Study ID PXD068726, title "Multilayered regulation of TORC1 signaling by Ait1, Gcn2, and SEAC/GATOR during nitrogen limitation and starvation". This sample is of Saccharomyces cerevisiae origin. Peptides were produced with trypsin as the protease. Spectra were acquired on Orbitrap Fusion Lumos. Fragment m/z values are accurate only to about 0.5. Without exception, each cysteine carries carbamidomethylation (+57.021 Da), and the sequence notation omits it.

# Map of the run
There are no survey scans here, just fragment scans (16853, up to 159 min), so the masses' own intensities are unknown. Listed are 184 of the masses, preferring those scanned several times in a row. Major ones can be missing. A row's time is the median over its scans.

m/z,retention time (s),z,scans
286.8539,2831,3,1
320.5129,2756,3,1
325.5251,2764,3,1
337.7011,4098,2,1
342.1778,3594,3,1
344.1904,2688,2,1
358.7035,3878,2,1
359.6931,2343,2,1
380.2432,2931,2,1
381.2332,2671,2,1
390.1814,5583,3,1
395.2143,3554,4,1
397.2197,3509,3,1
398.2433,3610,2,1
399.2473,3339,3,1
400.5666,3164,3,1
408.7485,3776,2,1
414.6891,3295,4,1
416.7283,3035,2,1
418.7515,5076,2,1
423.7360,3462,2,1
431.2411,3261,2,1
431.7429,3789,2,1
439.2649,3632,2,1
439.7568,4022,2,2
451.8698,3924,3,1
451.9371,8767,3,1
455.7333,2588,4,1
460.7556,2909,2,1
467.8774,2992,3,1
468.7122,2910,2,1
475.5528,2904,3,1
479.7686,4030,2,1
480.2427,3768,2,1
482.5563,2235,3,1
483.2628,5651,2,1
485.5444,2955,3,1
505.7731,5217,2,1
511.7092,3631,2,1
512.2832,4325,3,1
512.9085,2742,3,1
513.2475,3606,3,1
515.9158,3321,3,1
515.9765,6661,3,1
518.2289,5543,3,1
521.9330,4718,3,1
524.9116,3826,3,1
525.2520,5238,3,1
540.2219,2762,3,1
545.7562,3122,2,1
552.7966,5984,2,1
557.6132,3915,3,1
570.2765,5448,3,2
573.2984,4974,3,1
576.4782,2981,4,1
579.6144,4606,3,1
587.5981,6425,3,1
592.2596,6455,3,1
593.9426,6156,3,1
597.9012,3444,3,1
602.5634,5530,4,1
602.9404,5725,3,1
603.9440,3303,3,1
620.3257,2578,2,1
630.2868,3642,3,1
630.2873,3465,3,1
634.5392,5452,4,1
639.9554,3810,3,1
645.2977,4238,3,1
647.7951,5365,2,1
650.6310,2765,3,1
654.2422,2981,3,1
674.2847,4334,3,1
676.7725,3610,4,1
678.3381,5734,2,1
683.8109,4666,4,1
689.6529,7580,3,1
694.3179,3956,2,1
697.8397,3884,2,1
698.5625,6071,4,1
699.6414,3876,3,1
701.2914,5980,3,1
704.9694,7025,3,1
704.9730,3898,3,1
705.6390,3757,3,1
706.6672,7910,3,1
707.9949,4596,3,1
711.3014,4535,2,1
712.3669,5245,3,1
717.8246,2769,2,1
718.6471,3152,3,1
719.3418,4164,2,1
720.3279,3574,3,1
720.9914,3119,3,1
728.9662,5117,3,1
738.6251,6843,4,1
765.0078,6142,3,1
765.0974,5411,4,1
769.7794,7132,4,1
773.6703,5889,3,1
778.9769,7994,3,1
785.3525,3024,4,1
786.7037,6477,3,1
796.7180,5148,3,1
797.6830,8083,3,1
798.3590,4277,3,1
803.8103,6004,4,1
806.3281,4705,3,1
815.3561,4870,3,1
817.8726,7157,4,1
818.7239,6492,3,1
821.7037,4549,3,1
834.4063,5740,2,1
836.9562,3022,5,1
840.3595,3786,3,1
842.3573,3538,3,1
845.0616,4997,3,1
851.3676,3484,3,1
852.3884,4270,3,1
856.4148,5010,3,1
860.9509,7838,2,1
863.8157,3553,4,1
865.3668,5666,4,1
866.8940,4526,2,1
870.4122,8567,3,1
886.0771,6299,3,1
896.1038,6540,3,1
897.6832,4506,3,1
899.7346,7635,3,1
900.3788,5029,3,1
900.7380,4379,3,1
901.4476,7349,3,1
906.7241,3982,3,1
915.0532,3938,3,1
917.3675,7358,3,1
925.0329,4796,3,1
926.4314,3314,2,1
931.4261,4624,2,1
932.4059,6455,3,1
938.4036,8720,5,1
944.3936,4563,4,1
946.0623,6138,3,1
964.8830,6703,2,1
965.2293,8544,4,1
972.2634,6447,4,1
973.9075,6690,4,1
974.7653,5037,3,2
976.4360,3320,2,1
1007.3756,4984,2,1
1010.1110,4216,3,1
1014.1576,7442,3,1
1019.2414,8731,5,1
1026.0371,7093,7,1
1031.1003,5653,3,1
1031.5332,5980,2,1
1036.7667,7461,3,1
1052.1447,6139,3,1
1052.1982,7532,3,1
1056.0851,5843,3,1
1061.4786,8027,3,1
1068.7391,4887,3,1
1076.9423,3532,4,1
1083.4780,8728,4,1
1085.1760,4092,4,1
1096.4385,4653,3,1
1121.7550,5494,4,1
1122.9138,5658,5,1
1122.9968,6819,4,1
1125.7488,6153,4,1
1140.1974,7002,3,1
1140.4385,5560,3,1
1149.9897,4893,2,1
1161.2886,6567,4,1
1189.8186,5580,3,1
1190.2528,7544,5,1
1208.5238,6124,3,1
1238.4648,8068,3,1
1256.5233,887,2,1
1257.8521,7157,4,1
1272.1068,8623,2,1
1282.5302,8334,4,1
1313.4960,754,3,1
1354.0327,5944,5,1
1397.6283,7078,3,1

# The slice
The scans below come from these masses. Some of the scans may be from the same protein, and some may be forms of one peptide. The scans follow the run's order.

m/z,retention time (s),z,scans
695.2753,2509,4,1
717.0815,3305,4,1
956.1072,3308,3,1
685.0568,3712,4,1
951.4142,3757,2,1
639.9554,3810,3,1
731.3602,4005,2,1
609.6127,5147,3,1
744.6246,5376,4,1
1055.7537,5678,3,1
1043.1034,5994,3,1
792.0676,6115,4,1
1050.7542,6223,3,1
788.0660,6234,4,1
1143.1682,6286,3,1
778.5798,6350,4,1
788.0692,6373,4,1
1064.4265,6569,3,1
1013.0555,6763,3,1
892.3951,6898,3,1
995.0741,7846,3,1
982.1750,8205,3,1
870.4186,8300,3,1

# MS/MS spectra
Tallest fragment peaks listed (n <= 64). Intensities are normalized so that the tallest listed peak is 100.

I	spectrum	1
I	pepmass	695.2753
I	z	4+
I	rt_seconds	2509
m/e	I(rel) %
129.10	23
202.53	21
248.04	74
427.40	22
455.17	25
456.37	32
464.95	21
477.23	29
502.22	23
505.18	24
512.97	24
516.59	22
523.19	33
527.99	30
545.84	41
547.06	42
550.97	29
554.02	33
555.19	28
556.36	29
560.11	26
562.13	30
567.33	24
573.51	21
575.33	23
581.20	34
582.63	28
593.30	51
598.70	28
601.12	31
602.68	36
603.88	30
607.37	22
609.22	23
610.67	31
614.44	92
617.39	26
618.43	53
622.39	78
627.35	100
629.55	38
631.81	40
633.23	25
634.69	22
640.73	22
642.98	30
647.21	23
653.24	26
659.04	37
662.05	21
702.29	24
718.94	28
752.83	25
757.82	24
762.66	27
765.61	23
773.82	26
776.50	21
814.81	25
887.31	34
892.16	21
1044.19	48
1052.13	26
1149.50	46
Possible peptides:
* SCSCPTGCNSDDKCPCGNKSEETK (probable, 90%)
Source protein: Copper metallothionein 1-1 (CUP1-1, P0CX80)
Annotation: 129.10 (y1-H2O), 248.04 (y2 or b2), 575.33 (y10^2 or y5-H2O), 593.30 (y5), 1149.50 (y10)

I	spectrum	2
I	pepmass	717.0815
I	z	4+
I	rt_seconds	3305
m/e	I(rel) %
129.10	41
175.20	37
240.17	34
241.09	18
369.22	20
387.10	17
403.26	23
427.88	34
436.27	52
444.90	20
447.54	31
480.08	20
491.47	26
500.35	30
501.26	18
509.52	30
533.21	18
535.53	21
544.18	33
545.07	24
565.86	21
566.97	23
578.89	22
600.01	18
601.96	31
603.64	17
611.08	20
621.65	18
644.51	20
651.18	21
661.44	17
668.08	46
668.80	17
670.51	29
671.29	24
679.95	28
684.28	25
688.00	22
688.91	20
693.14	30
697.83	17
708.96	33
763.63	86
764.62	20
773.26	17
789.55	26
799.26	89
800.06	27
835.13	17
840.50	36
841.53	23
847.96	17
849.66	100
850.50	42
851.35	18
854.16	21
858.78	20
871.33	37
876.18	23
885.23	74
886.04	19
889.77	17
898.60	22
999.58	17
Possible peptides:
* KEEQQNNQATAGEHDAS(ph)ITRSSLDR (outside chance, 30%)
* KEEQQNNQATAGEHDASITRSS(ph)LDR (outside chance, 30%)
* KEEQQNNQATAGEHDASITRS(ph)SLDR (outside chance, 25%)
* KEEQQNNQATAGEHDASIT(ph)RSSLDR (outside chance, 15%)
These differ only in where the modification sits.
Source protein: Serine/threonine-protein kinase YPK1 (YPK1, P12688)
Annotation for the first candidate: 175.20 (y1), 240.17 (b2-H2O), 369.22 (b3-H2O), 387.10 (b3), 403.26 (y3), 436.27 (b7^2), 480.08 (y12^3), 500.35 (b8^2), 565.86 (y15^3), 601.96 (y11-H3PO4^2), 670.51 (y12-H3PO4^2), 763.63 (y14-H3PO4^2 or b20^3), 847.96 (y15^2), 849.66 (y16-H3PO4^2), 871.33 (b7), 885.23 (y17-H3PO4^2), 898.60 (y16^2), 999.58 (b8)

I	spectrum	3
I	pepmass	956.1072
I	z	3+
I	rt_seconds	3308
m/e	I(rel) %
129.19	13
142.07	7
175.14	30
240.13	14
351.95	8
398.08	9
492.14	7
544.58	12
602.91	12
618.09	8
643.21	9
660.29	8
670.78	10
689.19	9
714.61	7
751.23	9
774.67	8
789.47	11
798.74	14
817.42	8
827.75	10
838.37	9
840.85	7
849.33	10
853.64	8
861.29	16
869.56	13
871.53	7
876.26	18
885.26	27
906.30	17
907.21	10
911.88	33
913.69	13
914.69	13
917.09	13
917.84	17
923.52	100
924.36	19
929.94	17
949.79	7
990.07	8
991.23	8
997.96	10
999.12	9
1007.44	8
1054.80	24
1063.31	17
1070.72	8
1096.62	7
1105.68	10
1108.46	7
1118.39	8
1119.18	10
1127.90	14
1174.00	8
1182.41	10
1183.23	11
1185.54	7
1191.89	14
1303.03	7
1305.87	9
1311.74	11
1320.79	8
Possible peptides:
* KEEQQNNQATAGEHDAS(ph)ITRSSLDR picked at isotope +1 (outside chance, 35%)
* KEEQQNNQATAGEHDASITRSS(ph)LDR picked at isotope +1 (outside chance, 25%)
* KEEQQNNQATAGEHDASITRS(ph)SLDR picked at isotope +1 (outside chance, 25%)
* KEEQQNNQATAGEHDASIT(ph)RSSLDR picked at isotope +1 (outside chance, 15%)
These differ only in where the modification sits.
Source protein: Serine/threonine-protein kinase YPK1 (YPK1, P12688)
Annotation for the first candidate: 175.14 (y1), 240.13 (b2-H2O), 544.58 (y10-H3PO4^2), 643.21 (b5), 817.42 (y7-NH3), 840.85 (b15^2), 849.33 (y16-H3PO4^2), 871.53 (b7), 876.26 (b16^2), 885.26 (y17-H3PO4^2), 923.52 (prec-H3PO4^3), 949.79 (prec-H2O^3), 997.96 (y18^2), 1007.44 (b18-H2O^2), 1054.80 (y19^2), 1063.31 (y20-H3PO4^2), 1070.72 (b9), 1183.23 (b22-H3PO4^2), 1185.54 (y10)

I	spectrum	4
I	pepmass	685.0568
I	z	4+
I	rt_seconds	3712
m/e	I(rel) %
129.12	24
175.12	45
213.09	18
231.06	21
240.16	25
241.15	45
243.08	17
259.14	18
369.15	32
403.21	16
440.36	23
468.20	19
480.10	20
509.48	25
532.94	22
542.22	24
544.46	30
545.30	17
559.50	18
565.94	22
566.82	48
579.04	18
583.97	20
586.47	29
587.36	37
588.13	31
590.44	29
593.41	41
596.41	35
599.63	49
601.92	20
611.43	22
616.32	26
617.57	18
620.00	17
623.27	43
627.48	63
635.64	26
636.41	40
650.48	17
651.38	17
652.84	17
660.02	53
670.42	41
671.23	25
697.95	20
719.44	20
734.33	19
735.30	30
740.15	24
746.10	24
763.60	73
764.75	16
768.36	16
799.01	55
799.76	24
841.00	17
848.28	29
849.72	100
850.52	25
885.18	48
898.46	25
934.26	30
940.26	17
Possible peptides:
* EEQQNNQATAGEHDAS(ph)ITRSSLDR (outside chance, 30%)
* EEQQNNQATAGEHDASITRSS(ph)LDR (outside chance, 25%)
* EEQQNNQATAGEHDASITRS(ph)SLDR (outside chance, 25%)
* EEQQNNQATAGEHDASIT(ph)RSSLDR (outside chance, 10%)
These differ only in where the modification sits.
Source protein: Serine/threonine-protein kinase YPK1 (YPK1, P12688)
Annotation for the first candidate: 175.12 (y1), 231.06 (a2), 259.14 (b2), 369.15 (b3-H2O), 403.21 (y3), 544.46 (y10-H3PO4^2), 599.63 (y16^3), 623.27 (y17^3), 670.42 (y12-H3PO4^2), 719.44 (y12^2 or b13^2), 763.60 (y14-H3PO4^2), 799.01 (y15-H3PO4^2), 848.28 (y15^2), 885.18 (y17-H3PO4^2), 898.46 (y16^2), 934.26 (y17^2)

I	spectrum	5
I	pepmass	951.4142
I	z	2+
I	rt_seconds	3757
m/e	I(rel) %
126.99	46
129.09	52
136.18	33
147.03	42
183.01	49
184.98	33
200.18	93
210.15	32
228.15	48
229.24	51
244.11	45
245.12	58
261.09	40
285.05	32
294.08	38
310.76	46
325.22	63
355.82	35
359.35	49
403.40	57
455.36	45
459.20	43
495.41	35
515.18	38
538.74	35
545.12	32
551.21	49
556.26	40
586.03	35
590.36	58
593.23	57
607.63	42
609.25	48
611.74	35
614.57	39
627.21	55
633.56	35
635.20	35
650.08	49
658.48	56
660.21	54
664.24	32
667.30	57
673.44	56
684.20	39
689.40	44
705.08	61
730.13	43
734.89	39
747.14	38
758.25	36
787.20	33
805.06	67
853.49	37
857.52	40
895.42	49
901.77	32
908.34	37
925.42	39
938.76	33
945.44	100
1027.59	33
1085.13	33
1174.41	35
Possible peptides:
* QVYSGPSGT(ph)PTSGNNNNK (favoured, 70%)
* QVYSGPS(ph)GTPTSGNNNNK (outside chance, 20%)
These differ only in where the modification sits.
Source protein: Protein PAM1 (PAM1, P37304)
Annotation for the first candidate: 129.09 (y1-H2O), 136.18 (Y immonium), 147.03 (y1), 200.18 (a2), 210.15 (b2-H2O), 228.15 (b2), 261.09 (y2), 660.21 (y6), 945.44 (y9)

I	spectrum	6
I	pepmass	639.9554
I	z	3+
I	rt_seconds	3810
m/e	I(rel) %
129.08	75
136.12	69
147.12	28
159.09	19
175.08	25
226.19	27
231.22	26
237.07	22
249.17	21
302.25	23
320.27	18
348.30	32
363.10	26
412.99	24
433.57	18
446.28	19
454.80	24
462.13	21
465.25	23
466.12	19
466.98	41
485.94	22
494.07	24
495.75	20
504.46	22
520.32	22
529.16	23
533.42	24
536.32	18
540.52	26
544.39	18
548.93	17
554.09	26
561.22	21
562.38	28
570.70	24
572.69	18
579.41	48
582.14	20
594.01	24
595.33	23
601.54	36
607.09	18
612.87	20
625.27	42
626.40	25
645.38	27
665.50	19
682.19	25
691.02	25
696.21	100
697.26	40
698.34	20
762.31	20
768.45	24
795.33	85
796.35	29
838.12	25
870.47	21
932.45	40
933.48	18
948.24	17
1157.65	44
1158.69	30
Possible peptides:
* KS(ph)SYSQPQHVAMMTSR (outside chance, 30%)
* KSS(ph)YSQPQHVAMMTSR (outside chance, 30%)
* KSSY(ph)SQPQHVAMMTSR (outside chance, 20%)
* KSSYS(ph)QPQHVAMMTSR (outside chance, 15%)
These differ only in where the modification sits.
Source protein: Protein PAM1 (PAM1, P37304)
Annotation for the first candidate: 136.12 (Y immonium), 175.08 (y1), 363.10 (y3), 466.98 (y8^2), 494.07 (y4 or b8^2), 529.16 (b4-NH3), 562.38 (b9^2), 579.41 (y10^2), 625.27 (y5), 696.21 (y6), 697.26 (y6 13C), 768.45 (y13^2), 795.33 (y7), 796.35 (y7 13C), 932.45 (y8), 933.48 (y8 13C), 1157.65 (y10), 1158.69 (y10 13C)

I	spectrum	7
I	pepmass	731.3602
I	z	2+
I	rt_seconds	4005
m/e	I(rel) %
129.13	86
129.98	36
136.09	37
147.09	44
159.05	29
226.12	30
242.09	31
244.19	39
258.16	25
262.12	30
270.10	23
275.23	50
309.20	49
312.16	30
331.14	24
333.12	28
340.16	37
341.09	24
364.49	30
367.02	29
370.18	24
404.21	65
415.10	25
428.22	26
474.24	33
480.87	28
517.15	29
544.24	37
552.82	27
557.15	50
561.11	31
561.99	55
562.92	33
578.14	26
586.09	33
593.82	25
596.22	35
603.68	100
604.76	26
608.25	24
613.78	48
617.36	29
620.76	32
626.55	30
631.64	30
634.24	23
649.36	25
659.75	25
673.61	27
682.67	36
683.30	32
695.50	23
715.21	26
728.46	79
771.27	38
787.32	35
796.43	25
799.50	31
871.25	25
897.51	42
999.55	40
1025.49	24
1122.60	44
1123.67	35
Possible peptides:
* TGT(ph)PQTFSSSIKK (probable, 95%)
Source protein: SAGA complex subunit SGF73 (SGF73, P53165)
Annotation: 129.13 (y1-H2O), 147.09 (y1), 159.05 (b2), 242.09 (b3-H3PO4), 258.16 (y2-NH3), 275.23 (y2), 312.16 (a3), 340.16 (b3), 552.82 (y10-H2O^2), 561.99 (y10^2), 649.36 (y6), 682.67 (prec-H3PO4^2), 715.21 (b7-H3PO4), 796.43 (y7), 897.51 (y8), 1025.49 (y9), 1122.60 (y10), 1123.67 (y10 13C)

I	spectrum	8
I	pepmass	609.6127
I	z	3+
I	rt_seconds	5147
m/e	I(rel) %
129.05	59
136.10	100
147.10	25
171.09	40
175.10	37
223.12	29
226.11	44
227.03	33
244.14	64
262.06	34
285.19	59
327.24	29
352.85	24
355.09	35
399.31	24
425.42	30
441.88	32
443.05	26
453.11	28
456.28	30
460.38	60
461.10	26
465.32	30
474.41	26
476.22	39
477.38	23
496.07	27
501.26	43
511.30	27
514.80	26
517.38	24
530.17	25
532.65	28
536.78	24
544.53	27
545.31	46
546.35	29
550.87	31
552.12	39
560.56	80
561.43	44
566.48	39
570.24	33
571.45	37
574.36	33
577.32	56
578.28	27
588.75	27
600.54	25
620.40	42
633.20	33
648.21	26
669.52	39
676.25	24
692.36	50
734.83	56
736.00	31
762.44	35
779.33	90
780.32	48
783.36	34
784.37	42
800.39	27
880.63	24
Possible peptides:
* RQS(ph)FFNSTSDTTLSR (favoured, 75%)
* RQSFFNS(ph)TSDTTLSR (outside chance, 20%)
These differ only in where the modification sits.
Source protein: Protein PAM1 (PAM1, P37304)
Annotation for the first candidate: 129.05 (a1), 175.10 (y1), 262.06 (y2), 285.19 (b2), 425.42 (b7-H3PO4^2), 465.32 (b7-H2O^2), 474.41 (b7^2), 476.22 (y4), 501.26 (b4-H3PO4), 676.25 (b11^2), 692.36 (y6), 779.33 (y7), 780.32 (y7 13C), 783.36 (b13^2)

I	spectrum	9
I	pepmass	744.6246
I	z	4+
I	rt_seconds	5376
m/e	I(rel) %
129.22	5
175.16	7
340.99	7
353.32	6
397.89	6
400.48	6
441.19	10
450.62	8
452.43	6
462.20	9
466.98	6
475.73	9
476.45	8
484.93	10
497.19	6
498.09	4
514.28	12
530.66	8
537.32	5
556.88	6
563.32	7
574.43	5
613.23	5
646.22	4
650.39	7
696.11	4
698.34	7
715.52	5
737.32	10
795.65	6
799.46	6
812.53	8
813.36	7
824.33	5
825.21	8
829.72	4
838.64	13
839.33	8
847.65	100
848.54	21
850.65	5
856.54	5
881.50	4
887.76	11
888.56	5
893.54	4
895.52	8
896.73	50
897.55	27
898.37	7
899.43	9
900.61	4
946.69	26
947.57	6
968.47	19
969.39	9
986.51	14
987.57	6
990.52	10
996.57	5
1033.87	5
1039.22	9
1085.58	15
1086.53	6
Possible peptides:
* KGTINPSNSSVVPVRVSY(ph)DASSSTSTVR (uncertain, 50%)
* KGTINPSNSSVVPVRVS(ph)YDASSSTSTVR (uncertain, 45%)
These differ only in where the modification sits.
Source protein: Serine/threonine-protein kinase YPK1 (YPK1, P12688)
Annotation for the first candidate: 175.16 (y1), 462.20 (y4), 484.93 (b10-H2O^2), 514.28 (b5), 563.32 (y5), 650.39 (y6), 698.34 (b7), 737.32 (y7), 812.53 (b8), 824.33 (y8), 847.65 (y15^2), 881.50 (b9-H2O), 895.52 (y9), 896.73 (y16^2), 899.43 (b9), 900.61 (b9 13C), 968.47 (b10-H2O), 969.39 (b10-H2O 13C), 986.51 (b10), 987.57 (b10 13C), 1039.22 (y19^2), 1085.58 (b11), 1086.53 (b11 13C)

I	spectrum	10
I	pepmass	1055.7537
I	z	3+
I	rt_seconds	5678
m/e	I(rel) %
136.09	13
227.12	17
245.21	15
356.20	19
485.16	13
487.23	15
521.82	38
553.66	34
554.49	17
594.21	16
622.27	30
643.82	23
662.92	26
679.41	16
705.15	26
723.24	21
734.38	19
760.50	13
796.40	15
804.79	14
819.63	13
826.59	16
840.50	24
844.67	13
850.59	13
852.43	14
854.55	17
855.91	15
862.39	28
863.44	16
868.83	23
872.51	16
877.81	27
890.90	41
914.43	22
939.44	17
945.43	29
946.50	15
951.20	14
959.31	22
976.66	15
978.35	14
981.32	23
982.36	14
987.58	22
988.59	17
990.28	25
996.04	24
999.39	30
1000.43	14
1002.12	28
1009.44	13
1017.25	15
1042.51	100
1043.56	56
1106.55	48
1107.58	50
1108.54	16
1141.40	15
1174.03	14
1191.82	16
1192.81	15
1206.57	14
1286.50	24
Possible peptides:
* S(ph)DEEHT(ph)FETADAGSSATYPM(ox)QCSALRK (outside chance, 30%)
* S(ph)DEEHTFETADAGSS(ph)ATYPM(ox)QCSALRK (outside chance, 15%)
* S(ph)DEEHTFET(ph)ADAGSSATYPM(ox)QCSALRK (outside chance, 10%)
* S(ph)DEEHTFETADAGS(ph)SATYPM(ox)QCSALRK (outside chance, 10%)
These differ only in where the modification sits.
Source protein: Eukaryotic translation initiation factor 5A-1 (HYP2, P23301), if the peptide is right
Annotation for the first candidate: 136.09 (Y immonium), 487.23 (y4), 553.66 (y9^2), 662.92 (b11-H3PO4^2), 734.38 (y6), 819.63 (b14^2), 862.39 (y7), 863.44 (y7 13C), 872.51 (y16^2), 981.32 (b18-H3PO4^2), 1009.44 (y8), 1106.55 (y9)

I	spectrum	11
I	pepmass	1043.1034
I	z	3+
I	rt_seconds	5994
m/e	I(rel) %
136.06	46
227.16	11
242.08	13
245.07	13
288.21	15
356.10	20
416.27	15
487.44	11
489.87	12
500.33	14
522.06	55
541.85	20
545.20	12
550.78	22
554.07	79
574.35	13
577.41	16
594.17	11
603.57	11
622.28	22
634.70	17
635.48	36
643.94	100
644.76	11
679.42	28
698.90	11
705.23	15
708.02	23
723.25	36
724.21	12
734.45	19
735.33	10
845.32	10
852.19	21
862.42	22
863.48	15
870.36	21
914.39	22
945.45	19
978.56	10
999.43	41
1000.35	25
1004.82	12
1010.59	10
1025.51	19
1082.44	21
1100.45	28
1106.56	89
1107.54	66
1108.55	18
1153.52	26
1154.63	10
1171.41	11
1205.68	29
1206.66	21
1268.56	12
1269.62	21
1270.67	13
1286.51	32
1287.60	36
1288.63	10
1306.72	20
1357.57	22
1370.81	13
Possible peptides:
* (ac)-S(ph)DEEHTFETADAGSSATYPM(ox)QCSALRK (uncertain, 40%)
* (ac)-SDEEHT(ph)FETADAGSSATYPM(ox)QCSALRK (uncertain, 40%)
* (ac)-SDEEHTFET(ph)ADAGSSATYPM(ox)QCSALRK (outside chance, 10%)
These differ only in where the modification sits.
Source protein: Eukaryotic translation initiation factor 5A-1 (HYP2, P23301)
Annotation for the first candidate: 136.06 (Y immonium), 227.16 (b2-H3PO4), 356.10 (b3-H3PO4), 416.27 (y3), 487.44 (y4), 500.33 (b8-H3PO4^2), 550.78 (b9-H3PO4^2), 554.07 (y9^2), 574.35 (y5), 622.28 (b5-H3PO4), 635.48 (b10^2 or y10^2), 643.94 (b11-H3PO4^2 or y18^3), 679.42 (b12-H3PO4^2), 708.02 (b13-H3PO4^2), 723.25 (b6-H3PO4), 724.21 (b6-H3PO4 13C), 734.45 (y6), 735.33 (y6 13C), 862.42 (y7), 863.48 (y7 13C), 870.36 (b7-H3PO4 or b16-H2O^2), 999.43 (b8-H3PO4), 1000.35 (b8-H3PO4 13C), 1010.59 (prec-H3PO4^3), 1100.45 (b9-H3PO4), 1106.56 (y9), 1107.54 (y9 13C), 1171.41 (b10-H3PO4), 1268.56 (b22-H2O^2), 1269.62 (y10), 1270.67 (y10 13C), 1286.51 (b11-H3PO4), 1357.57 (b12-H3PO4), 1370.81 (y11)

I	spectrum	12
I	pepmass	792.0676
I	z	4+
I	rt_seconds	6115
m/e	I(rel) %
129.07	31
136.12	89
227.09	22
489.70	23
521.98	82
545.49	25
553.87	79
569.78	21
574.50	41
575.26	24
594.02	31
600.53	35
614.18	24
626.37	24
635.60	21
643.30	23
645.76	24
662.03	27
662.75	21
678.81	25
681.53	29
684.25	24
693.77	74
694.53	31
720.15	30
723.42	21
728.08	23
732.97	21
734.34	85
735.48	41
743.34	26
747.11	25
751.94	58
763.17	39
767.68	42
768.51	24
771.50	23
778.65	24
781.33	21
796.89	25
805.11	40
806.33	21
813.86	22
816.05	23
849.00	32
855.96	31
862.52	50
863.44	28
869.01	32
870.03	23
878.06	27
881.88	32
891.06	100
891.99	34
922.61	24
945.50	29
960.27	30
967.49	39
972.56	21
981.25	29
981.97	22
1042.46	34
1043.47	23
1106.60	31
Possible peptides:
* S(ph)DEEHTFETADAGSS(ph)ATYPM(ox)QCSALRK (outside chance, 20%)
* S(ph)DEEHTFETADAGS(ph)SATYPM(ox)QCSALRK (outside chance, 15%)
* SDEEHT(ph)FETADAGSS(ph)ATYPM(ox)QCSALRK (outside chance, 10%)
* S(ph)DEEHTFETADAGSSAT(ph)YPM(ox)QCSALRK (outside chance, 10%)
These differ only in where the modification sits.
Source protein: Eukaryotic translation initiation factor 5A-1 (HYP2, P23301), if the peptide is right
Annotation for the first candidate: 129.07 (y1-H2O), 136.12 (Y immonium), 553.87 (y9^2), 574.50 (y5), 614.18 (b10^2), 635.60 (y10^2), 734.34 (y6), 735.48 (y6 13C), 767.68 (prec-H3PO4^4), 805.11 (y13^2), 813.86 (b15-H3PO4^2), 862.52 (y7), 863.44 (y7 13C), 1106.60 (y9)

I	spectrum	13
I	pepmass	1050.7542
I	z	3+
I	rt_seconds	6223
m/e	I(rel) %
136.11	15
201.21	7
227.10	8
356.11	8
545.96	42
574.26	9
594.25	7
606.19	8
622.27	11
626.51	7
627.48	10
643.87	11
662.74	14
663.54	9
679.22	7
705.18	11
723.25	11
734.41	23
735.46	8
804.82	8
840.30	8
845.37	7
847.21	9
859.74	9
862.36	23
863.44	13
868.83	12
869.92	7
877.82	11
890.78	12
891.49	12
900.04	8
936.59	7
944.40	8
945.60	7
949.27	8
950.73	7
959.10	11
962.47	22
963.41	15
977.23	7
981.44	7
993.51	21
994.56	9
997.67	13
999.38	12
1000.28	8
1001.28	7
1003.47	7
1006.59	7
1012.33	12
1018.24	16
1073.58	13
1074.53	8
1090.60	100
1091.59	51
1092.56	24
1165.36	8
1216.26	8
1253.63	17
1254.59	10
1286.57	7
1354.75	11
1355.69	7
Possible peptides:
* S(ph)DEEHTFETADAGSS(ph)ATYPMQCSALRK picked at isotope +1 (outside chance, 25%)
* S(ph)DEEHTFETADAGS(ph)SATYPMQCSALRK picked at isotope +1 (outside chance, 20%)
* S(ph)DEEHT(ph)FETADAGSSATYPMQCSALRK picked at isotope +1 (outside chance, 10%)
* SDEEHT(ph)FETADAGSS(ph)ATYPMQCSALRK picked at isotope +1 (outside chance, 10%)
These differ only in where the modification sits.
Source protein: Eukaryotic translation initiation factor 5A-1 (HYP2, P23301), if the peptide is right
Annotation for the first candidate: 136.11 (Y immonium), 545.96 (y9^2), 627.48 (y10^2), 734.41 (y6), 735.46 (y6 13C), 840.30 (y14^2), 845.37 (y7-NH3), 862.36 (y7), 863.44 (y7 13C), 868.83 (y15^2), 900.04 (b17-H3PO4^2), 981.44 (b18-H3PO4^2), 993.51 (y8), 994.56 (y8 13C), 997.67 (y18^2), 1073.58 (y9-NH3), 1074.53 (y9-NH3 13C), 1090.60 (y9), 1091.59 (y9 13C), 1253.63 (y10), 1254.59 (y10 13C), 1354.75 (y11), 1355.69 (y11 13C)

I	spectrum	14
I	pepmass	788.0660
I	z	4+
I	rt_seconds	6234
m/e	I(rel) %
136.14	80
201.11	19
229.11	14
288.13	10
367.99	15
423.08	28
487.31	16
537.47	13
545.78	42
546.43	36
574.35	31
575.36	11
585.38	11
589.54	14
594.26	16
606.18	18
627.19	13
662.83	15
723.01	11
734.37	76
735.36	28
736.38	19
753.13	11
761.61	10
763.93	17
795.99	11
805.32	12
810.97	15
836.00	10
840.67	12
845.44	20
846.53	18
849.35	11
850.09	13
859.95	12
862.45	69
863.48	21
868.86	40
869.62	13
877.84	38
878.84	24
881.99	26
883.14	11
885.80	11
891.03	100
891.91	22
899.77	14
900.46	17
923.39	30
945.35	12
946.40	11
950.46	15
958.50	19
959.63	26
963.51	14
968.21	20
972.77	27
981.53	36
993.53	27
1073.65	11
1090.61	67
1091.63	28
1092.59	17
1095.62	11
Possible peptides:
* S(ph)DEEHTFETADAGSS(ph)ATYPMQCSALRK (outside chance, 15%)
* SDEEHTFET(ph)ADAGSS(ph)ATYPMQCSALRK (outside chance, 15%)
* SDEEHT(ph)FETADAGSS(ph)ATYPMQCSALRK (outside chance, 10%)
* S(ph)DEEHTFETADAGS(ph)SATYPMQCSALRK (outside chance, 5%)
These differ only in where the modification sits.
Source protein: Eukaryotic translation initiation factor 5A-1 (HYP2, P23301), if the peptide is right
Annotation for the first candidate: 136.14 (Y immonium), 487.31 (y4), 545.78 (y9^2), 574.35 (y5), 575.36 (y5 13C), 734.37 (y6), 735.36 (y6 13C), 763.93 (prec-H3PO4^4), 840.67 (y14^2), 845.44 (y7-NH3), 849.35 (b16-H3PO4^2), 862.45 (y7), 863.48 (y7 13C), 868.86 (y15^2), 899.77 (b17-H3PO4^2), 981.53 (b18-H3PO4^2), 993.53 (y8), 1090.61 (y9), 1091.63 (y9 13C), 1095.62 (b20-H3PO4^2)

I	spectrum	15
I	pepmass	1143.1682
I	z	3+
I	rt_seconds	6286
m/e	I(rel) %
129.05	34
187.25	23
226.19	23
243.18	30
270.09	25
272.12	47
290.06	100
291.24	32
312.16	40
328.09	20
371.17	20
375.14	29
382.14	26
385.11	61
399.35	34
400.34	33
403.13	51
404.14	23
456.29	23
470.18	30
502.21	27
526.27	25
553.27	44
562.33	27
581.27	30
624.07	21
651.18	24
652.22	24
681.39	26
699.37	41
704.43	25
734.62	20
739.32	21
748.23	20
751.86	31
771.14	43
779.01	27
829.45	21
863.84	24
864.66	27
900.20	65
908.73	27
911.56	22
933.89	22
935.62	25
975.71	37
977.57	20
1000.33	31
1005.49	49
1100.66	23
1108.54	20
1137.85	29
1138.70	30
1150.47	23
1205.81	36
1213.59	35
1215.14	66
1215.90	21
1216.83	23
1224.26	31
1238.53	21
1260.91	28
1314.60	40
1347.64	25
Possible peptides:
* ECIVS(ph)SDQPGDEATAETIETANAEEHSNTLK picked at isotope +1 (outside chance, 30%)
* ECIVSSDQPGDEAT(ph)AETIETANAEEHSNTLK picked at isotope +1 (outside chance, 25%)
* ECIVSS(ph)DQPGDEATAETIETANAEEHSNTLK picked at isotope +1 (outside chance, 20%)
* ECIVSSDQPGDEATAET(ph)IETANAEEHSNTLK picked at isotope +1 (outside chance, 15%)
These differ only in where the modification sits.
Source protein: tRNA pseudouridine synthase 4 (PUS4, P48567)
Annotation for the first candidate: 129.05 (y1-H2O), 243.18 (y2-NH3), 290.06 (b2), 375.14 (a3), 385.11 (b3-H2O), 403.13 (b3), 502.21 (b4), 553.27 (y15^3), 562.33 (y5), 651.18 (b5-H2O), 681.39 (y6-H2O), 699.37 (y6), 779.01 (y14^2), 829.45 (y15^2), 975.71 (y27^3), 1137.85 (y21^2), 1213.59 (y11), 1314.60 (y12)

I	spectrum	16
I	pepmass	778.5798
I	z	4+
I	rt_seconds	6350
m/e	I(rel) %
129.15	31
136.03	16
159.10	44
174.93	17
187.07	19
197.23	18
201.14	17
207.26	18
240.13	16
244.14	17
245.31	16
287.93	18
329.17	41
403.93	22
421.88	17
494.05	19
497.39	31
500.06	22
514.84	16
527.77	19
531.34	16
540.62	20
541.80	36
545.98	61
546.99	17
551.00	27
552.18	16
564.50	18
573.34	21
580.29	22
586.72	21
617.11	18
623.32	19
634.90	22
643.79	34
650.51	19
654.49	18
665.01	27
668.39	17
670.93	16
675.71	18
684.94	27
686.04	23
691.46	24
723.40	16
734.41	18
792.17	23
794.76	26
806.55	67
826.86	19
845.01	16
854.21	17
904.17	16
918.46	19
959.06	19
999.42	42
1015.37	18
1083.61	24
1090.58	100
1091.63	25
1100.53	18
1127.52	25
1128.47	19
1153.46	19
Possible peptides:
* (ac)-SDEEHT(ph)FETADAGSSATYPMQCSALRK (outside chance, 35%)
* (ac)-S(ph)DEEHTFETADAGSSATYPMQCSALRK (outside chance, 25%)
* (ac)-SDEEHTFETADAGSSATY(ph)PMQCSALRK (outside chance, 5%)
* (ac)-SDEEHTFETADAGSS(ph)ATYPMQCSALRK (outside chance, 5%)
These differ only in where the modification sits.
Source protein: Eukaryotic translation initiation factor 5A-1 (HYP2, P23301), if the peptide is right
Annotation for the first candidate: 129.15 (y1-H2O), 136.03 (Y immonium), 244.14 (y4^2), 287.93 (y5^2), 497.39 (y8^2), 545.98 (y9^2), 551.00 (b9-H3PO4^2), 643.79 (b11-H3PO4^2), 723.40 (b6-H3PO4), 734.41 (y6), 794.76 (b15-H3PO4^2), 999.42 (b8-H3PO4), 1090.58 (y9), 1091.63 (y9 13C), 1100.53 (b9-H3PO4)

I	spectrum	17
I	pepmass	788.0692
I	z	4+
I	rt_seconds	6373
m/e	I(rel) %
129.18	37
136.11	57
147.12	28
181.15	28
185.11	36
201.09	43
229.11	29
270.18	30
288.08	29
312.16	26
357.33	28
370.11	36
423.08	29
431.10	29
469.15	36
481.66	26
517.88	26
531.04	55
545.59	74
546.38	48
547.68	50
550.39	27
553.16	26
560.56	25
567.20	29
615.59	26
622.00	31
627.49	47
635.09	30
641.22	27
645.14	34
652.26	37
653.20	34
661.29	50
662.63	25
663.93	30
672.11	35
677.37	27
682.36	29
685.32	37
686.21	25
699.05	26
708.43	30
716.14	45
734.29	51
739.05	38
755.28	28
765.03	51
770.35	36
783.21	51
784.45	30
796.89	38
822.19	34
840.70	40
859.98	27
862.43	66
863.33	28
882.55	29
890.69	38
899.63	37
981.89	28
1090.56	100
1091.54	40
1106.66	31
Possible peptides:
* S(ph)DEEHTFETADAGSS(ph)ATYPMQCSALRK (outside chance, 15%)
* SDEEHTFET(ph)ADAGSS(ph)ATYPMQCSALRK (outside chance, 15%)
* SDEEHTFETADAGS(ph)S(ph)ATYPMQCSALRK (outside chance, 10%)
* S(ph)DEEHTFETADAGS(ph)SATYPMQCSALRK (outside chance, 10%)
These differ only in where the modification sits.
Source protein: Eukaryotic translation initiation factor 5A-1 (HYP2, P23301), if the peptide is right
Annotation for the first candidate: 136.11 (Y immonium), 147.12 (y1), 185.11 (b2-H3PO4), 560.56 (y14^3), 627.49 (y10^2), 699.05 (y19^3), 734.29 (y6), 796.89 (y13^2), 840.70 (y14^2), 859.98 (y15-H2O^2), 862.43 (y7), 863.33 (y7 13C), 1090.56 (y9), 1091.54 (y9 13C)

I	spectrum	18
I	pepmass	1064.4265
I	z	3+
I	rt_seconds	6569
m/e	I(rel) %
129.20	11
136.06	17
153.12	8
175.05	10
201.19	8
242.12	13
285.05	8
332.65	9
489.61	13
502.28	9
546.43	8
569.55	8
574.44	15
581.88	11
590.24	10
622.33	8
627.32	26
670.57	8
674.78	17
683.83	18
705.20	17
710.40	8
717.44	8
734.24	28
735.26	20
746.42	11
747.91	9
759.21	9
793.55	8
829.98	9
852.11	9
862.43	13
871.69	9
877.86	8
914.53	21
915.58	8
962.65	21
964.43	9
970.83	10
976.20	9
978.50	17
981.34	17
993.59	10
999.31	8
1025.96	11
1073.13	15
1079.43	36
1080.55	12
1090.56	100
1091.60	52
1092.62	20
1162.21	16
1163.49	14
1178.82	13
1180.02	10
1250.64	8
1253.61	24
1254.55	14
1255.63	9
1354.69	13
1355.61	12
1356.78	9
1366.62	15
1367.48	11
Possible peptides:
* (ac)-S(ph)DEEHTFET(ph)ADAGSSATYPMQCSALRK (uncertain, 40%)
* (ac)-S(ph)DEEHT(ph)FETADAGSSATYPMQCSALRK (outside chance, 30%)
* (ac)-SDEEHT(ph)FET(ph)ADAGSSATYPMQCSALRK (outside chance, 10%)
* (ac)-S(ph)DEEHTFETADAGSS(ph)ATYPMQCSALRK (outside chance, 10%)
These differ only in where the modification sits.
Source protein: Eukaryotic translation initiation factor 5A-1 (HYP2, P23301)
Annotation for the first candidate: 129.20 (y1-H2O), 136.06 (Y immonium), 574.44 (y5), 622.33 (b5-H3PO4), 627.32 (y10^2), 683.83 (b11-H3PO4^2), 747.91 (b13-H3PO4^2 or y13-H2O^2), 862.43 (y7), 993.59 (y8), 999.31 (b8-H3PO4 or y19-H3PO4^2), 1079.43 (b8-H2O), 1080.55 (b8-H2O 13C), 1090.56 (y9), 1091.60 (y9 13C), 1253.61 (y10), 1254.55 (y10 13C), 1354.69 (y11), 1355.61 (y11 13C)

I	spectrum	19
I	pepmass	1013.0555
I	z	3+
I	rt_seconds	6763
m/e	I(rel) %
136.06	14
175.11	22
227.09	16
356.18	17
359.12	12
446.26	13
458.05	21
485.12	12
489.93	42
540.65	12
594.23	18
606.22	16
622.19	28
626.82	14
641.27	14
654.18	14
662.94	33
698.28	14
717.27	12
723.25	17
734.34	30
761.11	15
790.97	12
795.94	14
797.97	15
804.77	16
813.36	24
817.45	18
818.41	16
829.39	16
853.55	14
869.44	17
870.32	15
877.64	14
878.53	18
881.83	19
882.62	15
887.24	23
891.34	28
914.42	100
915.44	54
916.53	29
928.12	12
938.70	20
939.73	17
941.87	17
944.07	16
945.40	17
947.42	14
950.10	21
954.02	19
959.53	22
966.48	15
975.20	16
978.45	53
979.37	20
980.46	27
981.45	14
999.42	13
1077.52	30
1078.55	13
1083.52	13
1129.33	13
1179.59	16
Possible peptides:
* S(ph)DEEHT(ph)FETADAGSSATYPM(ox)QCSALR (outside chance, 35%)
* S(ph)DEEHTFET(ph)ADAGSSATYPM(ox)QCSALR (outside chance, 15%)
* S(ph)DEEHTFETADAGSS(ph)ATYPM(ox)QCSALR (outside chance, 10%)
* S(ph)DEEHTFETADAGS(ph)SATYPM(ox)QCSALR (outside chance, 5%)
These differ only in where the modification sits.
Source protein: Eukaryotic translation initiation factor 5A-1 (HYP2, P23301), if the peptide is right
Annotation for the first candidate: 136.06 (Y immonium), 175.11 (y1), 359.12 (y3), 446.26 (y4), 489.93 (y8^2), 606.22 (y5), 654.18 (b10^2), 662.94 (b11-H3PO4^2), 698.28 (b12-H3PO4^2), 734.34 (y6), 978.45 (y8), 979.37 (y8 13C), 980.46 (prec-H3PO4^3)

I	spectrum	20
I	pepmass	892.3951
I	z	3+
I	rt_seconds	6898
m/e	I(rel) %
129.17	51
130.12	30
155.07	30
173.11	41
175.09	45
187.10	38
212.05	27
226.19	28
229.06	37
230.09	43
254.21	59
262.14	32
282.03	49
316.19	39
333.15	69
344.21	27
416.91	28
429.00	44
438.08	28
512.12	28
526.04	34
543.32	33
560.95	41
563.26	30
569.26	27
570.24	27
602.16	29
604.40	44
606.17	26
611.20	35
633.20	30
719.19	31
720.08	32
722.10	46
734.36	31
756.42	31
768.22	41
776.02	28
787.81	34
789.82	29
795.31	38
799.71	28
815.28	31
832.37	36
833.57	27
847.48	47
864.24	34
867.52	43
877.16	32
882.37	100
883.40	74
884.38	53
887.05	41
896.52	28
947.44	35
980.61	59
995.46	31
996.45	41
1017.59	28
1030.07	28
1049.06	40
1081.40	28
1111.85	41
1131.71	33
Possible peptides:
* LGT(ph)PSEDTVSAAATANNISTMGDESR (uncertain, 55%)
* LGTPSEDTVSAAAT(ph)ANNISTMGDESR (outside chance, 10%)
* LGTPSEDTVS(ph)AAATANNISTMGDESR (outside chance, 10%)
* LGTPSEDT(ph)VSAAATANNISTMGDESR (outside chance, 5%)
These differ only in where the modification sits.
Source protein: Protein PAM1 (PAM1, P37304)
Annotation for the first candidate: 175.09 (y1), 262.14 (y2), 438.08 (b5-H3PO4), 563.26 (y5), 795.31 (y7), 882.37 (y8), 995.46 (y9)

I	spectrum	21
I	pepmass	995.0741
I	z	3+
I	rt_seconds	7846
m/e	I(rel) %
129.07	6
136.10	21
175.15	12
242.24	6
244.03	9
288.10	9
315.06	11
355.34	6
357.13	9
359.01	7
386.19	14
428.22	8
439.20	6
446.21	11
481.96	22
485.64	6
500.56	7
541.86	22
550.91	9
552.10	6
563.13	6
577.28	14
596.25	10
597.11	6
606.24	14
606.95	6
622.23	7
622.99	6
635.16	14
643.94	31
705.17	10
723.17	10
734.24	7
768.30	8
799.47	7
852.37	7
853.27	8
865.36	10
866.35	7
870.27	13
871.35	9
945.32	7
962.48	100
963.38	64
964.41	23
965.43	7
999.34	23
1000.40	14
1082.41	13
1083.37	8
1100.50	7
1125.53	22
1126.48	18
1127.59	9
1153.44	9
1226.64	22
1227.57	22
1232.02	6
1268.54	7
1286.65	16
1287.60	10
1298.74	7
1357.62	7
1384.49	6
Possible peptides:
* (ac)-S(ph)DEEHTFETADAGSSATYPMQCSALR (favoured, 75%)
* (ac)-SDEEHT(ph)FETADAGSSATYPMQCSALR (outside chance, 20%)
These differ only in where the modification sits.
Source protein: Eukaryotic translation initiation factor 5A-1 (HYP2, P23301)
Annotation for the first candidate: 136.10 (Y immonium), 175.15 (y1), 288.10 (y2), 428.22 (y4-H2O), 446.21 (y4), 481.96 (y8^2), 550.91 (b9-H3PO4^2), 606.24 (y5), 622.23 (b5-H3PO4), 635.16 (b10^2), 643.94 (b11-H3PO4^2), 734.24 (y6), 865.36 (y7), 870.27 (b7-H3PO4 or b16-H2O^2), 999.34 (b8-H3PO4), 1000.40 (b8-H3PO4 13C), 1082.41 (y20^2), 1100.50 (b9-H3PO4), 1125.53 (y9), 1126.48 (y9 13C), 1226.64 (y10), 1227.57 (y10 13C), 1357.62 (b12-H3PO4), 1384.49 (b11)

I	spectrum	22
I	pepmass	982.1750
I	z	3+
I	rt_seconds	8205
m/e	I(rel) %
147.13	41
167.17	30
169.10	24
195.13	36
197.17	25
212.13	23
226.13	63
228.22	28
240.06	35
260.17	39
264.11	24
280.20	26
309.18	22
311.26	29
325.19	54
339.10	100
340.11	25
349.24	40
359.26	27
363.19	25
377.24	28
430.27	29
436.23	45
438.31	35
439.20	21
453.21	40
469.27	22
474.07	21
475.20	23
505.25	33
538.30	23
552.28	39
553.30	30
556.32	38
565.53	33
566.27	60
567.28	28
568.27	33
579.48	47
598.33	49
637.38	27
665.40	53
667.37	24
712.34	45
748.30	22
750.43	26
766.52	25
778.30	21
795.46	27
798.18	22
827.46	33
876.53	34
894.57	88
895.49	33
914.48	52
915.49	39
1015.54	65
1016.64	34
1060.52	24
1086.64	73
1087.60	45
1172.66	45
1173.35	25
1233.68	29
Possible peptides:
* VPQINITQPS(ph)PIQTNFATSDNPAAVIK (probable, 85%)
* VPQINITQPSPIQT(ph)NFATSDNPAAVIK (outside chance, 15%)
These differ only in where the modification sits.
Source protein: Protein PAM1 (PAM1, P37304)
Annotation for the first candidate: 147.13 (y1), 169.10 (a2), 197.17 (b2), 260.17 (y2), 325.19 (b3), 359.26 (y3), 430.27 (y4), 438.31 (b4), 552.28 (b5), 598.33 (y6), 637.38 (a6), 665.40 (b6), 712.34 (y7), 750.43 (b14-H3PO4^2), 766.52 (b7), 827.46 (y8), 876.53 (b8-H2O), 914.48 (y9), 915.49 (y9 13C), 1015.54 (y10), 1016.64 (y10 13C), 1060.52 (b10-H3PO4), 1086.64 (y11), 1087.60 (y11 13C), 1233.68 (y12)

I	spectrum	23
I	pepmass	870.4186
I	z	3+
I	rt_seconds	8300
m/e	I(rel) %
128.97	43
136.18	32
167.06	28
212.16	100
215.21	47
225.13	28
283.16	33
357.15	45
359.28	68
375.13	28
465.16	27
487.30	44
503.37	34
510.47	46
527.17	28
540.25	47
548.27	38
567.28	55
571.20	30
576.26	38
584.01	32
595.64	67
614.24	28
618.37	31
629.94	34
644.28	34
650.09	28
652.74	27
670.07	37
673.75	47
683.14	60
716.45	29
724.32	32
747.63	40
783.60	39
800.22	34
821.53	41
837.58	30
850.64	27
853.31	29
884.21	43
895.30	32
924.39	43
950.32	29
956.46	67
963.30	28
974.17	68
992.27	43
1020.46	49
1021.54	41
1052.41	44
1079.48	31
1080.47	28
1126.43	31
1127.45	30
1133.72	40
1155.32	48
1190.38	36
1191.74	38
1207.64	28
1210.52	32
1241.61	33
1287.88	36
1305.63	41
Possible peptides:
* PNVLS(ph)DDEELLNGLGSEIM(ox)KPSR (secure, 99%)
Source protein: Putative 6-phosphofructo-2-kinase/fructose-2,6-bisphosphatase YLR345W (YLR345W, Q06137)
Annotation: 212.16 (b2), 283.16 (a3), 359.28 (y3), 487.30 (y4), 652.74 (y12^2), 747.63 (y6), 800.22 (y21^3), 821.53 (b7 or y15-H2O^2), 895.30 (y16^2), 950.32 (b8), 963.30 (y8), 1020.46 (y9), 1021.54 (y9 13C), 1079.48 (b9), 1126.43 (b20^2), 1133.72 (y10), 1207.64 (b11-H3PO4 or y22-H3PO4^2), 1305.63 (b11)

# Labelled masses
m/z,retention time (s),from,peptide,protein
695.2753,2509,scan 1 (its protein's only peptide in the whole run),SCSCPTGCNSDDKCPCGNKSEETK,CUP1-1 (rests on one peptide)
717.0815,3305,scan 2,KEEQQNNQATAGEHDAS(ph)ITRSSLDR (site uncertain),YPK1
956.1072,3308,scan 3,KEEQQNNQATAGEHDAS(ph)ITRSSLDR picked at isotope +1 (site uncertain),YPK1
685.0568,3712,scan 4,EEQQNNQATAGEHDAS(ph)ITRSSLDR (site uncertain),YPK1
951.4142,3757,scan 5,QVYSGPSGT(ph)PTSGNNNNK (site uncertain),PAM1
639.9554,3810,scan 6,KS(ph)SYSQPQHVAMMTSR (site uncertain),PAM1
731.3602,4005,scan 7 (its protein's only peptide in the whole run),TGT(ph)PQTFSSSIKK,SGF73 (rests on one peptide)
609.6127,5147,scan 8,RQS(ph)FFNSTSDTTLSR (site uncertain),PAM1
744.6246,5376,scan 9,KGTINPSNSSVVPVRVSY(ph)DASSSTSTVR (site uncertain),YPK1
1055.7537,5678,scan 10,S(ph)DEEHT(ph)FETADAGSSATYPM(ox)QCSALRK (only a guess),"HYP2, if the peptide is right"
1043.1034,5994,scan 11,(ac)-S(ph)DEEHTFETADAGSSATYPM(ox)QCSALRK (site uncertain),HYP2
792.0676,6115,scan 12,S(ph)DEEHTFETADAGSS(ph)ATYPM(ox)QCSALRK (only a guess),"HYP2, if the peptide is right"
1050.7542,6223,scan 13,S(ph)DEEHTFETADAGSS(ph)ATYPMQCSALRK picked at isotope +1 (only a guess),"HYP2, if the peptide is right"
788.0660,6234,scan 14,S(ph)DEEHTFETADAGSS(ph)ATYPMQCSALRK (only a guess),"HYP2, if the peptide is right"
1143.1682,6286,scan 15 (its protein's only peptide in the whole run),ECIVS(ph)SDQPGDEATAETIETANAEEHSNTLK picked at isotope +1 (site uncertain),PUS4 (rests on one peptide)
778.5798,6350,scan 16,(ac)-SDEEHT(ph)FETADAGSSATYPMQCSALRK (only a guess),"HYP2, if the peptide is right"
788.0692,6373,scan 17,S(ph)DEEHTFETADAGSS(ph)ATYPMQCSALRK (only a guess),"HYP2, if the peptide is right"
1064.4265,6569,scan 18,(ac)-S(ph)DEEHTFET(ph)ADAGSSATYPMQCSALRK (site uncertain),HYP2
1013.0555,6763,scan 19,S(ph)DEEHT(ph)FETADAGSSATYPM(ox)QCSALR (only a guess),"HYP2, if the peptide is right"
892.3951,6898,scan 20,LGT(ph)PSEDTVSAAATANNISTMGDESR (site uncertain),PAM1
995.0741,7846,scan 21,(ac)-S(ph)DEEHTFETADAGSSATYPMQCSALR (site uncertain),HYP2
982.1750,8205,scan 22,VPQINITQPS(ph)PIQTNFATSDNPAAVIK (site uncertain),PAM1
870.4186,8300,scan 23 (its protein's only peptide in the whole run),PNVLS(ph)DDEELLNGLGSEIM(ox)KPSR,YLR345W (rests on one peptide)

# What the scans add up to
- Scans 2, 3, 4 and 9: 3 peptides of Serine/threonine-protein kinase YPK1 (YPK1, P12688). These scans cover residues 30-82 of its 680 residues.
- Scans 5, 6, 8, 20 and 22: 5 peptides of Protein PAM1 (PAM1, P37304). These scans cover residues 469-483, 527-544, 551-566 and 758-810 of its 830 residues.
- Scans 11, 18 and 21: 2 peptides of Eukaryotic translation initiation factor 5A-1 (HYP2, P23301). These scans cover residues 2-28 of its 157 residues. Scans 10, 12, 13, 14, 16, 17 and 19 may belong here too.